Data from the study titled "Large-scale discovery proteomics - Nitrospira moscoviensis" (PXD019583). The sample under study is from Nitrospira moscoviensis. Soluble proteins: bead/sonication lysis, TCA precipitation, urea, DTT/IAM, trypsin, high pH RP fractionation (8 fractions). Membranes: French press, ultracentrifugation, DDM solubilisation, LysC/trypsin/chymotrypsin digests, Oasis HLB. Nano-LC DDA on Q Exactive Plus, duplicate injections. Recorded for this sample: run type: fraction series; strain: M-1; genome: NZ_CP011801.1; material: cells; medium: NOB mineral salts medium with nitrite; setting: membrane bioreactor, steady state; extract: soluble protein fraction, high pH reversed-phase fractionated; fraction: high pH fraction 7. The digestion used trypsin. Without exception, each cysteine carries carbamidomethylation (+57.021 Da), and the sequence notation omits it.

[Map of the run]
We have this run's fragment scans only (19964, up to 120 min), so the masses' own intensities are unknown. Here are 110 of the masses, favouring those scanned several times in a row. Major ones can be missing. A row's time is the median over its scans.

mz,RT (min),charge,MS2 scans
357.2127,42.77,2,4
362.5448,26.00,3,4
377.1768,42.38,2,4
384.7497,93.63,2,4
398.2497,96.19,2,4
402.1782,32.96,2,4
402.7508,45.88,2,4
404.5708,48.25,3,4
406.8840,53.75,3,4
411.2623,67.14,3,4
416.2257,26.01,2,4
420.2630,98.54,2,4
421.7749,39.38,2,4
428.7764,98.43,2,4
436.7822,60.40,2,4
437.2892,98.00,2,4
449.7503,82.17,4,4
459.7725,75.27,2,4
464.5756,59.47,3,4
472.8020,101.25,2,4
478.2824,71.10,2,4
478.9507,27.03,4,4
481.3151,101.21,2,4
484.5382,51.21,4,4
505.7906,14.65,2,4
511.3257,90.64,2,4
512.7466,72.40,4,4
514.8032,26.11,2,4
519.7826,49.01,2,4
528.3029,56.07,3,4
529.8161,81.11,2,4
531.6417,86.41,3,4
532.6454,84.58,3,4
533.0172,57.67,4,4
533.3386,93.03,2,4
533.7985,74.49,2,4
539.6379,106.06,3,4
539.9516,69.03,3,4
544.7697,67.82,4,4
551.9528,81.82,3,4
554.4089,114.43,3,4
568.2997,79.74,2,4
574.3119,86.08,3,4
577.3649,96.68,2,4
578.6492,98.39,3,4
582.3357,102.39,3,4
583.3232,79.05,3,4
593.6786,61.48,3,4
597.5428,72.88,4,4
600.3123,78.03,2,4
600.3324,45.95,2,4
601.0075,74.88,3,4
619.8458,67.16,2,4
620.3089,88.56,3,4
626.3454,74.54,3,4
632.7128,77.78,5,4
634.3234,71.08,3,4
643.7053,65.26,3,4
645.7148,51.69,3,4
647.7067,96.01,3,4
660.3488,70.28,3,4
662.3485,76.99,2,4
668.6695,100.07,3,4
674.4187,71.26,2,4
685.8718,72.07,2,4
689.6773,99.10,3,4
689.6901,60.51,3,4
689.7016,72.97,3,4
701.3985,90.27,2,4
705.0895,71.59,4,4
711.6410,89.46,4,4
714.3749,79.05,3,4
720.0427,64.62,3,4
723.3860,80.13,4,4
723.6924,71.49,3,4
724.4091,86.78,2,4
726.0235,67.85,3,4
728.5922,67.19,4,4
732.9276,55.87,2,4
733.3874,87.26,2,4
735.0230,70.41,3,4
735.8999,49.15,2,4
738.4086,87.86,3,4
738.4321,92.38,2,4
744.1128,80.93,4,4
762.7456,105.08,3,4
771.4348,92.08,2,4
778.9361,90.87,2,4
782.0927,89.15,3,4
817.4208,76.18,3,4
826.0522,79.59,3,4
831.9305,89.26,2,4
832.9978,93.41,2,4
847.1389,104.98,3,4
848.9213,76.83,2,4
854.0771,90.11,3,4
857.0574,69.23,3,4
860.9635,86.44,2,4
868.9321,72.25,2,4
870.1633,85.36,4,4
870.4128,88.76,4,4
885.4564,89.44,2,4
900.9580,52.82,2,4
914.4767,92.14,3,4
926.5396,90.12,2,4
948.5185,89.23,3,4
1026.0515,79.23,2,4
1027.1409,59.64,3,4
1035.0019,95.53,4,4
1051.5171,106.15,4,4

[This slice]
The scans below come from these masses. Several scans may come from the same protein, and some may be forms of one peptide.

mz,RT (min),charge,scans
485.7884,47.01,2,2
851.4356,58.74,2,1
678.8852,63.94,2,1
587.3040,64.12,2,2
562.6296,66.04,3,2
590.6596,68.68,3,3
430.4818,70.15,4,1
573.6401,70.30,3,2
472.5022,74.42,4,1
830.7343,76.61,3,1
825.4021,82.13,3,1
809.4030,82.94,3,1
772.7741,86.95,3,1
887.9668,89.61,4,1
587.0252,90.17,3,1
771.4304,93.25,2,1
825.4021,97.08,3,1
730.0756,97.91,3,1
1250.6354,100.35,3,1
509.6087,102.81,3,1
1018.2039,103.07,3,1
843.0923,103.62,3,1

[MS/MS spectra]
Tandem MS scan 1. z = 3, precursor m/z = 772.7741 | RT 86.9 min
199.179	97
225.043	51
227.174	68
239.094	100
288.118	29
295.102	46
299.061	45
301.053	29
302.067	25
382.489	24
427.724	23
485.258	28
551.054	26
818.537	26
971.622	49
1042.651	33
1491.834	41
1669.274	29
Interpreted peaks: 199.179 a2, 227.174 b2, 971.622 y10, 1042.651 y11, 288.118 TEG internal
Peptide: LLAQTEGIFAETAGGVTIGVLKK
Match confidence: toss-up
From: Threonine synthase (thrC, A0A0K2GD70), if the peptide is right

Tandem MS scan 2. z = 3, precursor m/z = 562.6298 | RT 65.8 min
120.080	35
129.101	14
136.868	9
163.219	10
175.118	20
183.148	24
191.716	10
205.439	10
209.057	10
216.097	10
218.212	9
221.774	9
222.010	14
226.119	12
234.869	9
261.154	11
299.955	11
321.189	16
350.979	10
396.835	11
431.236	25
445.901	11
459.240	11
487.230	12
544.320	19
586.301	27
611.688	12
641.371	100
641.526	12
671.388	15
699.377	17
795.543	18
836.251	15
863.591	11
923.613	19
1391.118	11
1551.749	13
Interpreted peaks: 641.371 y5, 120.080 immonium F, 586.301 b6, 431.236 y3, 175.118 y1, 544.320 y4, 699.377 b7, 321.189 y5++, 671.388 a7, 226.119 QP internal, 487.230 PGANF internal, 216.097 SQ internal
Peptide: VPGANFLMSQPIQQR
Match confidence: very likely
From: Cation efflux system protein CzcA (czcA, A0A0K2GDU9)

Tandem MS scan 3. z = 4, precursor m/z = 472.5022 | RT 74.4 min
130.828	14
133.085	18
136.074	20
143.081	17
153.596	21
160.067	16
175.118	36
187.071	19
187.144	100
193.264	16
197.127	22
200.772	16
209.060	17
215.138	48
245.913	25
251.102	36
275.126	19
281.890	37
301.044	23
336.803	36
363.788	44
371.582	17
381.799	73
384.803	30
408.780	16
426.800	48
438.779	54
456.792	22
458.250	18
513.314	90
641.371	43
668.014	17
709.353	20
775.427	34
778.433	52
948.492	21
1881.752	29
Interpreted peaks: 513.314 y5, 778.433 y7, 641.371 y6, 175.118 y1, 709.353 y12++, 458.250 y8++, 143.081 b2
Peptide: AATILEEIMHHQPALGR
Match confidence: very likely
From: mannose-1-phosphate guanylyltransferase (cpsB, A0A0K2GG84)

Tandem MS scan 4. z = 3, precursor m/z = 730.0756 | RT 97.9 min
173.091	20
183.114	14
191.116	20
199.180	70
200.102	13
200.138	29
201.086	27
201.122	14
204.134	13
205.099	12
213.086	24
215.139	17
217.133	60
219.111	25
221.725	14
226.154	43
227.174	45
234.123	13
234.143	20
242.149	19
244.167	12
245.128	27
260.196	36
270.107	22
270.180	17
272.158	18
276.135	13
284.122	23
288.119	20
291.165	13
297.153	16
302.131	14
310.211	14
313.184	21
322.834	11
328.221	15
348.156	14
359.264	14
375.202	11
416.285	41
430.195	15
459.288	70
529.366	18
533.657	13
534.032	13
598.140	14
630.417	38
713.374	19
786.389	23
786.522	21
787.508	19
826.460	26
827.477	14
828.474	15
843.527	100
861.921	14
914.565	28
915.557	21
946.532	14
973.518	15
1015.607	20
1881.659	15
Interpreted peaks: 843.527 y9, 199.180 a2, 227.174 b2, 416.285 y4, 630.417 y6, 260.196 y2, 914.565 y10, 826.460 b8, 284.122 AET-H2O internal, 270.107 TEG-H2O internal, 313.184 LAQ internal, 288.119 TEG internal, 1015.607 y11, 713.374 b7, 529.366 y5, 272.158 TIG internal, 270.180 IGV internal, 973.518 b9, 359.264 y3, 302.131 AET internal, 348.156 FAE internal
Peptide: LLAQTEGIFAETAGGVTIGVLK
Match confidence: near certain
From: Threonine synthase (thrC, A0A0K2GD70)

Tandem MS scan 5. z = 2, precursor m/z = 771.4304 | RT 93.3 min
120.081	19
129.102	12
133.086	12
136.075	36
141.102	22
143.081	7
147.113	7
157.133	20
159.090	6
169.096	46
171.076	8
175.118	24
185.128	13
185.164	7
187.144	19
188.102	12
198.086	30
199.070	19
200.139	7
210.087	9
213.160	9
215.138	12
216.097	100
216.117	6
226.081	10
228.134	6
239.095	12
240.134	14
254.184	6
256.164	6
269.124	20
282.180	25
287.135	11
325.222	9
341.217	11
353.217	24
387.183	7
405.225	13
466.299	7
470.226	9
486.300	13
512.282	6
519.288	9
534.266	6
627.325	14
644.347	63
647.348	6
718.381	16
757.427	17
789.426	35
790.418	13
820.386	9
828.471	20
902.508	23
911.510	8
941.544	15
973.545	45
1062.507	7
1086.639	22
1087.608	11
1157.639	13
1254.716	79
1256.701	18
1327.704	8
Interpreted peaks: 216.097 b2, 1254.716 y12, 169.096 AP internal, 973.545 y9, 789.426 y7, 198.086 b2-H2O, 282.180 PAI internal, 175.118 y1, 353.217 APAI internal, 902.508 y8, 141.102 AP-CO internal, 1086.639 y10, 157.133 AI-CO internal, 269.124 b3-H2O, 199.070 b2-NH3, 718.381 y6, 240.134 APA internal, 185.128 AI internal, 405.225 y3, 188.102 a2, 287.135 b3, 466.299 PAIAL internal, 143.081 AA internal, 647.348 y5, 534.266 y4, 256.164 AIA internal
Peptide: NTAPAIALAALEVMR isolated at M+1
Match confidence: near certain
From: mannose-1-phosphate guanylyltransferase (cpsB, A0A0K2GG84)

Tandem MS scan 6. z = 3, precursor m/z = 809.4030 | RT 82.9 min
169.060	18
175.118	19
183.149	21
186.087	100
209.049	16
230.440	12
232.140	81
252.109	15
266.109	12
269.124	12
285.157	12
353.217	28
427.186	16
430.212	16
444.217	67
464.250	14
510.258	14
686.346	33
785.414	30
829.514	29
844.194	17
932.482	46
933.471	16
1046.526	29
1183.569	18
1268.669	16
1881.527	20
Interpreted peaks: 186.087 b2, 232.140 y2, 444.217 y4, 932.482 y8, 686.346 y6, 785.414 y7, 1046.526 y9, 175.118 y1, 1183.569 y10, 169.060 b2-NH3, 427.186 y4-NH3, 252.109 HN internal
Peptide: GQLSDWKDALQHNFVLEPDGR isolated at M+1
Match confidence: very likely
From: mannose-1-phosphate guanylyltransferase (cpsB, A0A0K2GG84)

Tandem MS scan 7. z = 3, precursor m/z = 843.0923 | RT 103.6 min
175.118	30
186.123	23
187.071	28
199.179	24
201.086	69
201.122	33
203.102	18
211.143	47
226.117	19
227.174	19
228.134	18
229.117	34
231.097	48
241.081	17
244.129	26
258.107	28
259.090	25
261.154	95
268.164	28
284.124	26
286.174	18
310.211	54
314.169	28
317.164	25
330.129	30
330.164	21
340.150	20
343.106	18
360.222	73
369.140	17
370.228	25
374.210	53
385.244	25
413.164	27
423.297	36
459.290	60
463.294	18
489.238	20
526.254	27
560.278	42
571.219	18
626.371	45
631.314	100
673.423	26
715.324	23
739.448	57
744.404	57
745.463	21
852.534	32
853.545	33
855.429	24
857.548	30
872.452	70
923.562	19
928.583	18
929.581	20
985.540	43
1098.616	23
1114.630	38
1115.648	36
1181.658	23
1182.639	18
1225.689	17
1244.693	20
Interpreted peaks: 631.314 y6, 872.452 y8, 744.404 y7, 374.210 y3, 985.540 y9, 560.278 y5, 175.118 y1, 314.169 LEA internal, 258.107 AAD internal, 526.254 b5, 413.164 b4, 284.124 b3, 855.429 y8-NH3, 715.324 b13++, 1098.616 y10, 330.164 IES internal, 489.238 y4
Peptide: PADEIESMKDLEALLQLAADAQR
Match confidence: near certain
From: Uncharacterized protein (NITMOv2_4574, A0A0K2GK18)

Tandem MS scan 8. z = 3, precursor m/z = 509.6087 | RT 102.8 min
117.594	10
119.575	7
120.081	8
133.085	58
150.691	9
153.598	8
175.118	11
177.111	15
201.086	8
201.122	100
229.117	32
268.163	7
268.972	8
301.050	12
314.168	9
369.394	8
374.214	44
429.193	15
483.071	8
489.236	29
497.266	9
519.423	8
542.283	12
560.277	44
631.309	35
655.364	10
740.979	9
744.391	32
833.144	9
Against scan 7, the neutral mass is about 1000.45 Da lighter. Recurring here: scan 7's y1, y3, y4, y5, y6 and y7.
Interpreted peaks: 201.122 a2, 560.277 y5, 374.214 y3, 631.309 y6, 744.391 y7, 229.117 b2, 489.236 y4, 429.193 b4, 542.283 b5, 175.118 y1, 655.364 b6, 314.168 LEA internal, 201.086 EA internal
Peptide: DLEALLQLAADAQR
Match confidence: near certain
From: Uncharacterized protein (NITMOv2_4574, A0A0K2GK18)

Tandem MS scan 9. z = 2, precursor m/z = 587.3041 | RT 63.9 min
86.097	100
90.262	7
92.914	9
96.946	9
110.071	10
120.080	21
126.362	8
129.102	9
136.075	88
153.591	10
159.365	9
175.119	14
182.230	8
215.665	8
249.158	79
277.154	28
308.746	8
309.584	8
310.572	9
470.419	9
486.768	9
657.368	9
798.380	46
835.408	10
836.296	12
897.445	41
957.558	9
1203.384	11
Interpreted peaks: 86.097 immonium L/I, 136.075 immonium Y, 249.158 a2, 798.380 y7, 897.445 y8, 277.154 b2, 120.080 immonium F, 175.119 y1
Peptide: IYVGFNTFGR
Match confidence: very likely
From: Cation efflux system protein CzcA (czcA, A0A0K2GDU9)

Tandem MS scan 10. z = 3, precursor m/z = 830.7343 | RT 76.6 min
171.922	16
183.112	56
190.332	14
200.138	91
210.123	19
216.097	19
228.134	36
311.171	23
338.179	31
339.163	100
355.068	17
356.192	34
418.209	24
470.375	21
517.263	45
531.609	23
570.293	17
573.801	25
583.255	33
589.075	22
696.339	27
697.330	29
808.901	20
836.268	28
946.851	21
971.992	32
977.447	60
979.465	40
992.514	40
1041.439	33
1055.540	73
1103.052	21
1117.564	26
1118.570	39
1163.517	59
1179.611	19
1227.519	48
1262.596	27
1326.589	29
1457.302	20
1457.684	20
Interpreted peaks: 339.163 b3-NH3, 200.138 a2, 977.447 y9-CH4SO, 1163.517 y10-CH4SO, 1227.519 y10, 517.263 b9-H2O++, 228.134 b2, 356.192 b3, 1041.439 y9, 338.179 b3-H2O, 1326.589 y11, 1262.596 y11-CH4SO, 573.801 b10-H2O++, 210.123 b2-H2O
Peptide: QVQLPQGYHLVWGGSFENM(ox)QR
Match confidence: very likely
From: Cation efflux system protein CzcA (czcA, A0A0K2GDU9)

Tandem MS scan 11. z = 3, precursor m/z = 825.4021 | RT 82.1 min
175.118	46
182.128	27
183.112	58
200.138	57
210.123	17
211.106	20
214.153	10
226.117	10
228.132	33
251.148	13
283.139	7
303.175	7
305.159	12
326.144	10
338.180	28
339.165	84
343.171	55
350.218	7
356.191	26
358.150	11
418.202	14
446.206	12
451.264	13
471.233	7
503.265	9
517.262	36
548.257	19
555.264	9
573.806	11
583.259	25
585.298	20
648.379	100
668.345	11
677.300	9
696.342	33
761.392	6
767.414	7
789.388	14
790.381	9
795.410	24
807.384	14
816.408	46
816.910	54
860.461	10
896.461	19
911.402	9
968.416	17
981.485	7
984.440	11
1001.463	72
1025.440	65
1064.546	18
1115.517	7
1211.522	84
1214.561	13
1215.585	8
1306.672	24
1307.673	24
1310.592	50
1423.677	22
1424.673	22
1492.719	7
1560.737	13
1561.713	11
Compared with scan 10, the neutral mass is about 16.00 Da lighter. Recurring here: scan 10's b2 and b3. Shifted by that mass: scan 10's y9 to 1025.440, y10 to 1211.522, y11 to 1310.592.
Interpreted peaks: 339.165 b3-NH3, 1211.522 y10, 1025.440 y9, 200.138 a2, 816.910 b15-H2O++, 1310.592 y11, 175.118 y1, 517.262 b9-H2O++, 696.342 PQGYHL internal, 228.132 b2, 338.180 b3-H2O, 356.191 b3, 583.259 PQGYH internal, 1424.673 y12 isotope, 1423.677 y12, 211.106 b2-NH3, 896.461 b8-H2O, 548.257 y4, 210.123 b2-H2O, 968.416 y8, 451.264 b4-H2O, 1560.737 y13, 251.148 HL internal, 358.150 GYH internal, 573.806 b10-H2O++, 226.117 PQ internal, 677.300 y5, 911.402 y7, 283.139 PQG internal, 1115.517 y19-NH3++, 303.175 y2, 350.218 HLV internal, 471.233 GYHL internal
Peptide: QVQLPQGYHLVWGGSFENMQR
Match confidence: near certain
From: Cation efflux system protein CzcA (czcA, A0A0K2GDU9)
Likely co-fragmented peptide: RADIEGFPDVGGLFR/2 at m/z 824.92, with 343.171 b3, 585.298 b5, 648.379 y6, 789.388 b7, 860.461 y8, 1001.463 b9, 1064.546 y10, 1306.672 y12

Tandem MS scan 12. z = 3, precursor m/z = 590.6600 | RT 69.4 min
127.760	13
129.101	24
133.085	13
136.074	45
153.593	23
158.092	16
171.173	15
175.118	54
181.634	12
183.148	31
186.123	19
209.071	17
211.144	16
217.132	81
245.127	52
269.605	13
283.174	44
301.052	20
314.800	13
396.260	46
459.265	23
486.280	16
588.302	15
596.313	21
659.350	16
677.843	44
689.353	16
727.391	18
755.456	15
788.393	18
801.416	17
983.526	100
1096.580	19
Interpreted peaks: 983.526 y9, 217.132 a2, 175.118 y1, 245.127 b2, 396.260 PGKL internal, 283.174 PGK internal, 459.265 y4, 659.350 y6, 158.092 y1-NH3, 588.302 y5
Peptide: FPFPGKLPLNAEVANR
Match confidence: very likely
From: Putative heavy metal efflux pump protein CzcC (NITMOv2_2911, A0A0K2GFD8)

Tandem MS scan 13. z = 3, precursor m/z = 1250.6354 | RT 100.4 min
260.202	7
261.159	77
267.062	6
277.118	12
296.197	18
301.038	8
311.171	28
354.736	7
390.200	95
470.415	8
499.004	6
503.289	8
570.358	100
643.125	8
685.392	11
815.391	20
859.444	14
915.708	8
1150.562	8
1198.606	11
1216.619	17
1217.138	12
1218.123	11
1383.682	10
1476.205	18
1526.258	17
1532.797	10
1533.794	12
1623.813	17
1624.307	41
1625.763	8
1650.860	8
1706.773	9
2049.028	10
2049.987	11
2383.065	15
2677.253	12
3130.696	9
Interpreted peaks: 570.358 y5, 390.200 b3, 261.159 b2, 1624.307 y32++ isotope, 311.171 PNV internal, 1476.205 y29++, 296.197 PVV internal, 1623.813 y32++, 1216.619 y24++, 859.444 y8, 277.118 FE internal, 685.392 y6, 2049.028 y20, 1532.797 b30++, 1150.562 y10, 503.289 b4, 260.202 y2
Peptide: IFELPVVGEFADGVARPLSSPASGTTYQSSDPNVIK isolated at M+1
Match confidence: very likely
From: PKD/Chitinase domain-containing protein (NITMOv2_3663, A0A0K2GGH1)

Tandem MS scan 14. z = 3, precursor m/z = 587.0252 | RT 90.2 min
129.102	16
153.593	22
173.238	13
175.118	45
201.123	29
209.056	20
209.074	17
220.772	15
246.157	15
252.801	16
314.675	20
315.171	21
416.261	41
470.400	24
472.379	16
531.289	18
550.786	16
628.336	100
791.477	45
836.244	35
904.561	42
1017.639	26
Interpreted peaks: 628.336 y6, 175.118 y1, 791.477 b7, 904.561 b8, 416.261 y4, 201.123 a2, 1017.639 b9, 314.675 y6++, 531.289 y5
Peptide: DIPRPIVLLLPDAAVR isolated at M+1
Match confidence: very likely
From: GspL cytoplasmic actin-ATPase-like domain-containing protein (NITMOv2_3363, A0A0K2GFL8)

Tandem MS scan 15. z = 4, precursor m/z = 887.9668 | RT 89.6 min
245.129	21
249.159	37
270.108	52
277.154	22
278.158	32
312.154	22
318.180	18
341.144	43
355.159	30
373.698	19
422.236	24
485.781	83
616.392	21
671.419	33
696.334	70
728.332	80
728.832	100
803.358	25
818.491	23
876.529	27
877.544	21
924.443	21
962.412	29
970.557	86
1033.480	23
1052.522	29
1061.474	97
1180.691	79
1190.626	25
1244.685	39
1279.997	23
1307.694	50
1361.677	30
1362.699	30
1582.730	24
Interpreted peaks: 1061.474 b8, 970.557 y9, 485.781 y9++, 1180.691 y11, 270.108 PGD internal, 355.159 PQE internal, 962.412 b7, 1033.480 a8
Peptide: YHHTFEFVPGDIGGQAIDKVGVPLPQETLALAK isolated at M+1
Match confidence: toss-up
From: 3-isopropylmalate dehydrogenase (leuB, A0A0K2G8M7), if the peptide is right

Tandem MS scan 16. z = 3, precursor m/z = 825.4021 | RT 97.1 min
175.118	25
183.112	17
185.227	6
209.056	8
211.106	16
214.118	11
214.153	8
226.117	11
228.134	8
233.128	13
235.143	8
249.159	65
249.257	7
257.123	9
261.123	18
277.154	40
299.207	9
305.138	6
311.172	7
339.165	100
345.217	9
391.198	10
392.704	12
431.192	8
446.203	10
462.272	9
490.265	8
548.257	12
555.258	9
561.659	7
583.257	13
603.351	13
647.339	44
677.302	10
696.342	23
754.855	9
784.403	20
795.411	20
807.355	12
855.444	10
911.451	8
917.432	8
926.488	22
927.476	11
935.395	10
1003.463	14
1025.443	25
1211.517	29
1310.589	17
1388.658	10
Same precursor as scan 11, but 15 min later. Recurring here: scan 11's b2, y1, y4, y5, y9, y10 and y11.
Interpreted peaks: 339.165 b3-NH3, 1211.517 y10, 1025.443 y9, 175.118 y1, 696.342 PQGYHL internal, 1310.589 y11, 211.106 b2-NH3, 1003.463 y17++, 583.257 PQGYH internal, 548.257 y4, 677.302 y5, 446.203 PQGY internal, 228.134 b2
Peptide: QVQLPQGYHLVWGGSFENMQR
Match confidence: very likely
From: Cation efflux system protein CzcA (czcA, A0A0K2GDU9)

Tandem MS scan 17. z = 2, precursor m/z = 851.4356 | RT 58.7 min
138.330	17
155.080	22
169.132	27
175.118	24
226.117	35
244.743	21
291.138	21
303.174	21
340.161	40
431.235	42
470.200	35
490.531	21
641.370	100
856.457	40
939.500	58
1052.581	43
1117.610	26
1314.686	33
Compared with scan 2, this peptide measures about 15.99 Da heavier. Shared peaks include scan 2's y1, y3 and y5.
Interpreted peaks: 641.370 y5, 1052.581 y9-CH4SO, 431.235 y3, 340.161 PGAN internal, 856.457 y7, 226.117 QP internal, 169.132 a2, 175.118 y1, 155.080 PG internal, 303.174 y2
Peptide: VPGANFLM(ox)SQPIQQR
Match confidence: very likely
From: Cation efflux system protein CzcA (czcA, A0A0K2GDU9)

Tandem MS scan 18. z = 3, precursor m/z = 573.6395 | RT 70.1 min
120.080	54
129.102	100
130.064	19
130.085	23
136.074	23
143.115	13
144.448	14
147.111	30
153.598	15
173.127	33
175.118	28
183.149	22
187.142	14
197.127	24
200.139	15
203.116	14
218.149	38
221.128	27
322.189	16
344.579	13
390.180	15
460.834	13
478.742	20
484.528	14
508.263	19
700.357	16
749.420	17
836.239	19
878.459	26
Interpreted peaks: 129.102 y1-H2O, 120.080 immonium F, 218.149 y2, 147.111 y1, 878.459 y8, 136.074 immonium Y, 130.085 y1-NH3, 478.742 b8++, 508.263 y9++, 200.139 y2-H2O
Peptide: KYDLALHDVFEAVAK
Match confidence: very likely
From: Cation efflux system protein CzcA (czcA, A0A0K2GDU9)

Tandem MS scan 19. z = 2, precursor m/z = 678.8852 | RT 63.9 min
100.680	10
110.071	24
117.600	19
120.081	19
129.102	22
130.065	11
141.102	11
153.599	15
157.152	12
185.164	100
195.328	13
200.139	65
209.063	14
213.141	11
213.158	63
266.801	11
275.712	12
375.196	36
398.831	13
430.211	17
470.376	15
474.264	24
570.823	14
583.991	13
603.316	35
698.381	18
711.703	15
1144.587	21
Interpreted peaks: 185.164 a2, 213.158 b2, 375.196 y4, 474.264 y5, 129.102 y1-H2O, 698.381 y7-NH3, 430.211 GMLQ internal
Peptide: VLAGGMLQIVGNGK
Match confidence: toss-up
From: PKD/Chitinase domain-containing protein (NITMOv2_3663, A0A0K2GGH1), if the peptide is right

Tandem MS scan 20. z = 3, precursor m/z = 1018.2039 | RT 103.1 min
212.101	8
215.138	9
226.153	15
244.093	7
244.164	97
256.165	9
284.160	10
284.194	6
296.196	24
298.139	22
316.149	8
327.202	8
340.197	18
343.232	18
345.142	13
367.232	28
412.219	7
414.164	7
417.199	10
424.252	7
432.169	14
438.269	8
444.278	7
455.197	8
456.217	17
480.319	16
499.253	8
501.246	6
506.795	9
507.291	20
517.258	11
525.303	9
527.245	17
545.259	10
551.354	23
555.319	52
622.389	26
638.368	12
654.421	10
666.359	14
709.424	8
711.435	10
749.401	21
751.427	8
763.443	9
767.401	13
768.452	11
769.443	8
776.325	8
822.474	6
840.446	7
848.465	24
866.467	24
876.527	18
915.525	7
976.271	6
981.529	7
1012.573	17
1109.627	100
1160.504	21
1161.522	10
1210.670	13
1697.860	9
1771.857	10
Interpreted peaks: 1109.627 y11, 244.164 y2, 555.319 y11++, 367.232 APVV internal, 296.196 PVV internal, 551.354 PVVALA internal, 298.139 b3-H2O, 343.232 y3, 527.245 b6-H2O, 456.217 b5-H2O, 1012.573 y10, 480.319 PVVAL internal, 226.153 y2-H2O, 432.169 SDQT internal, 1210.670 y12, 345.142 DQT internal, 517.258 a6, 768.452 y8, 545.259 b6, 711.435 y7, 417.199 b4, 1771.857 y18, 654.421 y6, 506.795 y10++, 256.165 ALA internal, 215.138 IT internal, 327.202 ALAA internal, 751.427 y8-NH3, 316.149 b3, 212.101 GGP internal, 915.525 y9, 244.093 DQ internal, 840.446 b9, 444.278 y4, 284.194 VAL internal
Peptide: DSITGAPVVALAALSSGSDQTPPFGGPLTVPK isolated at M+2
Match confidence: very likely
From: PKD/Chitinase domain-containing protein (NITMOv2_3663, A0A0K2GGH1)

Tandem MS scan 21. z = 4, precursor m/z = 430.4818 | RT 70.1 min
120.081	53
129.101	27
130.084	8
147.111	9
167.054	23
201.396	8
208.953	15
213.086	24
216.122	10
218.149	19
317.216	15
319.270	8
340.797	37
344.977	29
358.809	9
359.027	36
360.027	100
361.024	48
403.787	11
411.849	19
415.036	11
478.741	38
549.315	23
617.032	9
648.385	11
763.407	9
The same neutral mass as scan 18, at another charge and at about the same time. The peaks in common include scan 18's b8++, y1 and y2.
Interpreted peaks: 120.081 immonium F, 478.741 b8++, 129.101 y1-H2O, 218.149 y2, 317.216 y3, 147.111 y1, 130.084 y1-NH3
Peptide: KYDLALHDVFEAVAK
Match confidence: very likely
From: Cation efflux system protein CzcA (czcA, A0A0K2GDU9)

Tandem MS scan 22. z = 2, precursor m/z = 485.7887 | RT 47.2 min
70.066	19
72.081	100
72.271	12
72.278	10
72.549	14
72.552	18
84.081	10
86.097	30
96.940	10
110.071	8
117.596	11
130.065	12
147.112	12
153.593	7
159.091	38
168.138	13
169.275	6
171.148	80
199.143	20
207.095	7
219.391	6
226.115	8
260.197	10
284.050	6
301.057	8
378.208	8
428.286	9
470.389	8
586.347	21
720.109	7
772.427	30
Interpreted peaks: 72.081 immonium V, 171.148 a2, 159.091 immonium W, 86.097 immonium L/I, 772.427 y7, 586.347 y6, 199.143 b2, 70.066 immonium P, 147.112 y1, 84.081 immonium K-NH3, 260.197 y2, 428.286 y4, 378.208 y7-NH3++
Peptide: VVWTGPALK
Match confidence: near certain
From: Plasmid stabilization system (NITMOv2_1312, A0A0K2G9X1)

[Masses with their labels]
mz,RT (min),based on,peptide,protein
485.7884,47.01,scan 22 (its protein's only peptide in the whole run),VVWTGPALK,Plasmid stabilization system (A0A0K2G9X1) (rests on one peptide)
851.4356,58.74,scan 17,VPGANFLM(ox)SQPIQQR,czcA
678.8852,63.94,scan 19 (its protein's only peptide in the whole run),VLAGGMLQIVGNGK (uncertain),"PKD/Chitinase domain-containing protein (A0A0K2GGH1), if the peptide is right (rests on one peptide)"
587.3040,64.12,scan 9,IYVGFNTFGR,czcA
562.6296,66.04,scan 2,VPGANFLMSQPIQQR,czcA
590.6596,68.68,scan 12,FPFPGKLPLNAEVANR,Putative heavy metal efflux pump protein CzcC (A0A0K2GFD8)
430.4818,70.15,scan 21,KYDLALHDVFEAVAK,czcA
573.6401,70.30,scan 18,KYDLALHDVFEAVAK,czcA
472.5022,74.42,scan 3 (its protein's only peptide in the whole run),AATILEEIMHHQPALGR,cpsB (rests on one peptide)
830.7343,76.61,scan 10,QVQLPQGYHLVWGGSFENM(ox)QR,czcA
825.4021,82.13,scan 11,QVQLPQGYHLVWGGSFENMQR,czcA
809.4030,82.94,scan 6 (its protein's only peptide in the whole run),GQLSDWKDALQHNFVLEPDGR isolated at M+1,cpsB (rests on one peptide)
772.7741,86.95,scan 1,LLAQTEGIFAETAGGVTIGVLKK (uncertain),"thrC, if the peptide is right"
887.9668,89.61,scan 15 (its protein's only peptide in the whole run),YHHTFEFVPGDIGGQAIDKVGVPLPQETLALAK isolated at M+1 (uncertain),"leuB, if the peptide is right (rests on one peptide)"
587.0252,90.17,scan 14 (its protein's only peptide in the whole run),DIPRPIVLLLPDAAVR isolated at M+1,GspL cytoplasmic actin-ATPase-like domain-containing protein (A0A0K2GFL8) (rests on one peptide)
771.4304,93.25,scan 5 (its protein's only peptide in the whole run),NTAPAIALAALEVMR isolated at M+1,cpsB (rests on one peptide)
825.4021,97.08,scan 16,QVQLPQGYHLVWGGSFENMQR,czcA
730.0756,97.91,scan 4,LLAQTEGIFAETAGGVTIGVLK,thrC
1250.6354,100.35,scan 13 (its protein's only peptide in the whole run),IFELPVVGEFADGVARPLSSPASGTTYQSSDPNVIK isolated at M+1,PKD/Chitinase domain-containing protein (A0A0K2GGH1) (rests on one peptide)
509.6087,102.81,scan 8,DLEALLQLAADAQR,Uncharacterized protein (A0A0K2GK18)
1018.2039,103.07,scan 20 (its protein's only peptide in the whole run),DSITGAPVVALAALSSGSDQTPPFGGPLTVPK isolated at M+2,PKD/Chitinase domain-containing protein (A0A0K2GGH1) (rests on one peptide)
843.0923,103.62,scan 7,PADEIESMKDLEALLQLAADAQR,Uncharacterized protein (A0A0K2GK18)

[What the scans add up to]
- Scans 2, 9, 10, 11, 16, 17, 18 and 21: 4 peptides of Cation efflux system protein CzcA (czcA, A0A0K2GDU9). These scans cover residues 205-219, 655-669, 822-831 and 847-867 of its 1055 residues.
- Scans 3, 5 and 6: 3 peptides of mannose-1-phosphate guanylyltransferase (cpsB, A0A0K2GG84). These scans cover residues 115-150 and 256-272 of its 525 residues.
- Scans 7 and 8: 2 peptides of Uncharacterized protein (NITMOv2_4574, A0A0K2GK18). These scans cover residues 76-98 of its 245 residues.
- Scans 13 and 20: 2 peptides of PKD/Chitinase domain-containing protein (NITMOv2_3663, A0A0K2GGH1). These scans cover residues 103-134 and 203-238 of its 371 residues. Scan 19 may belong here too.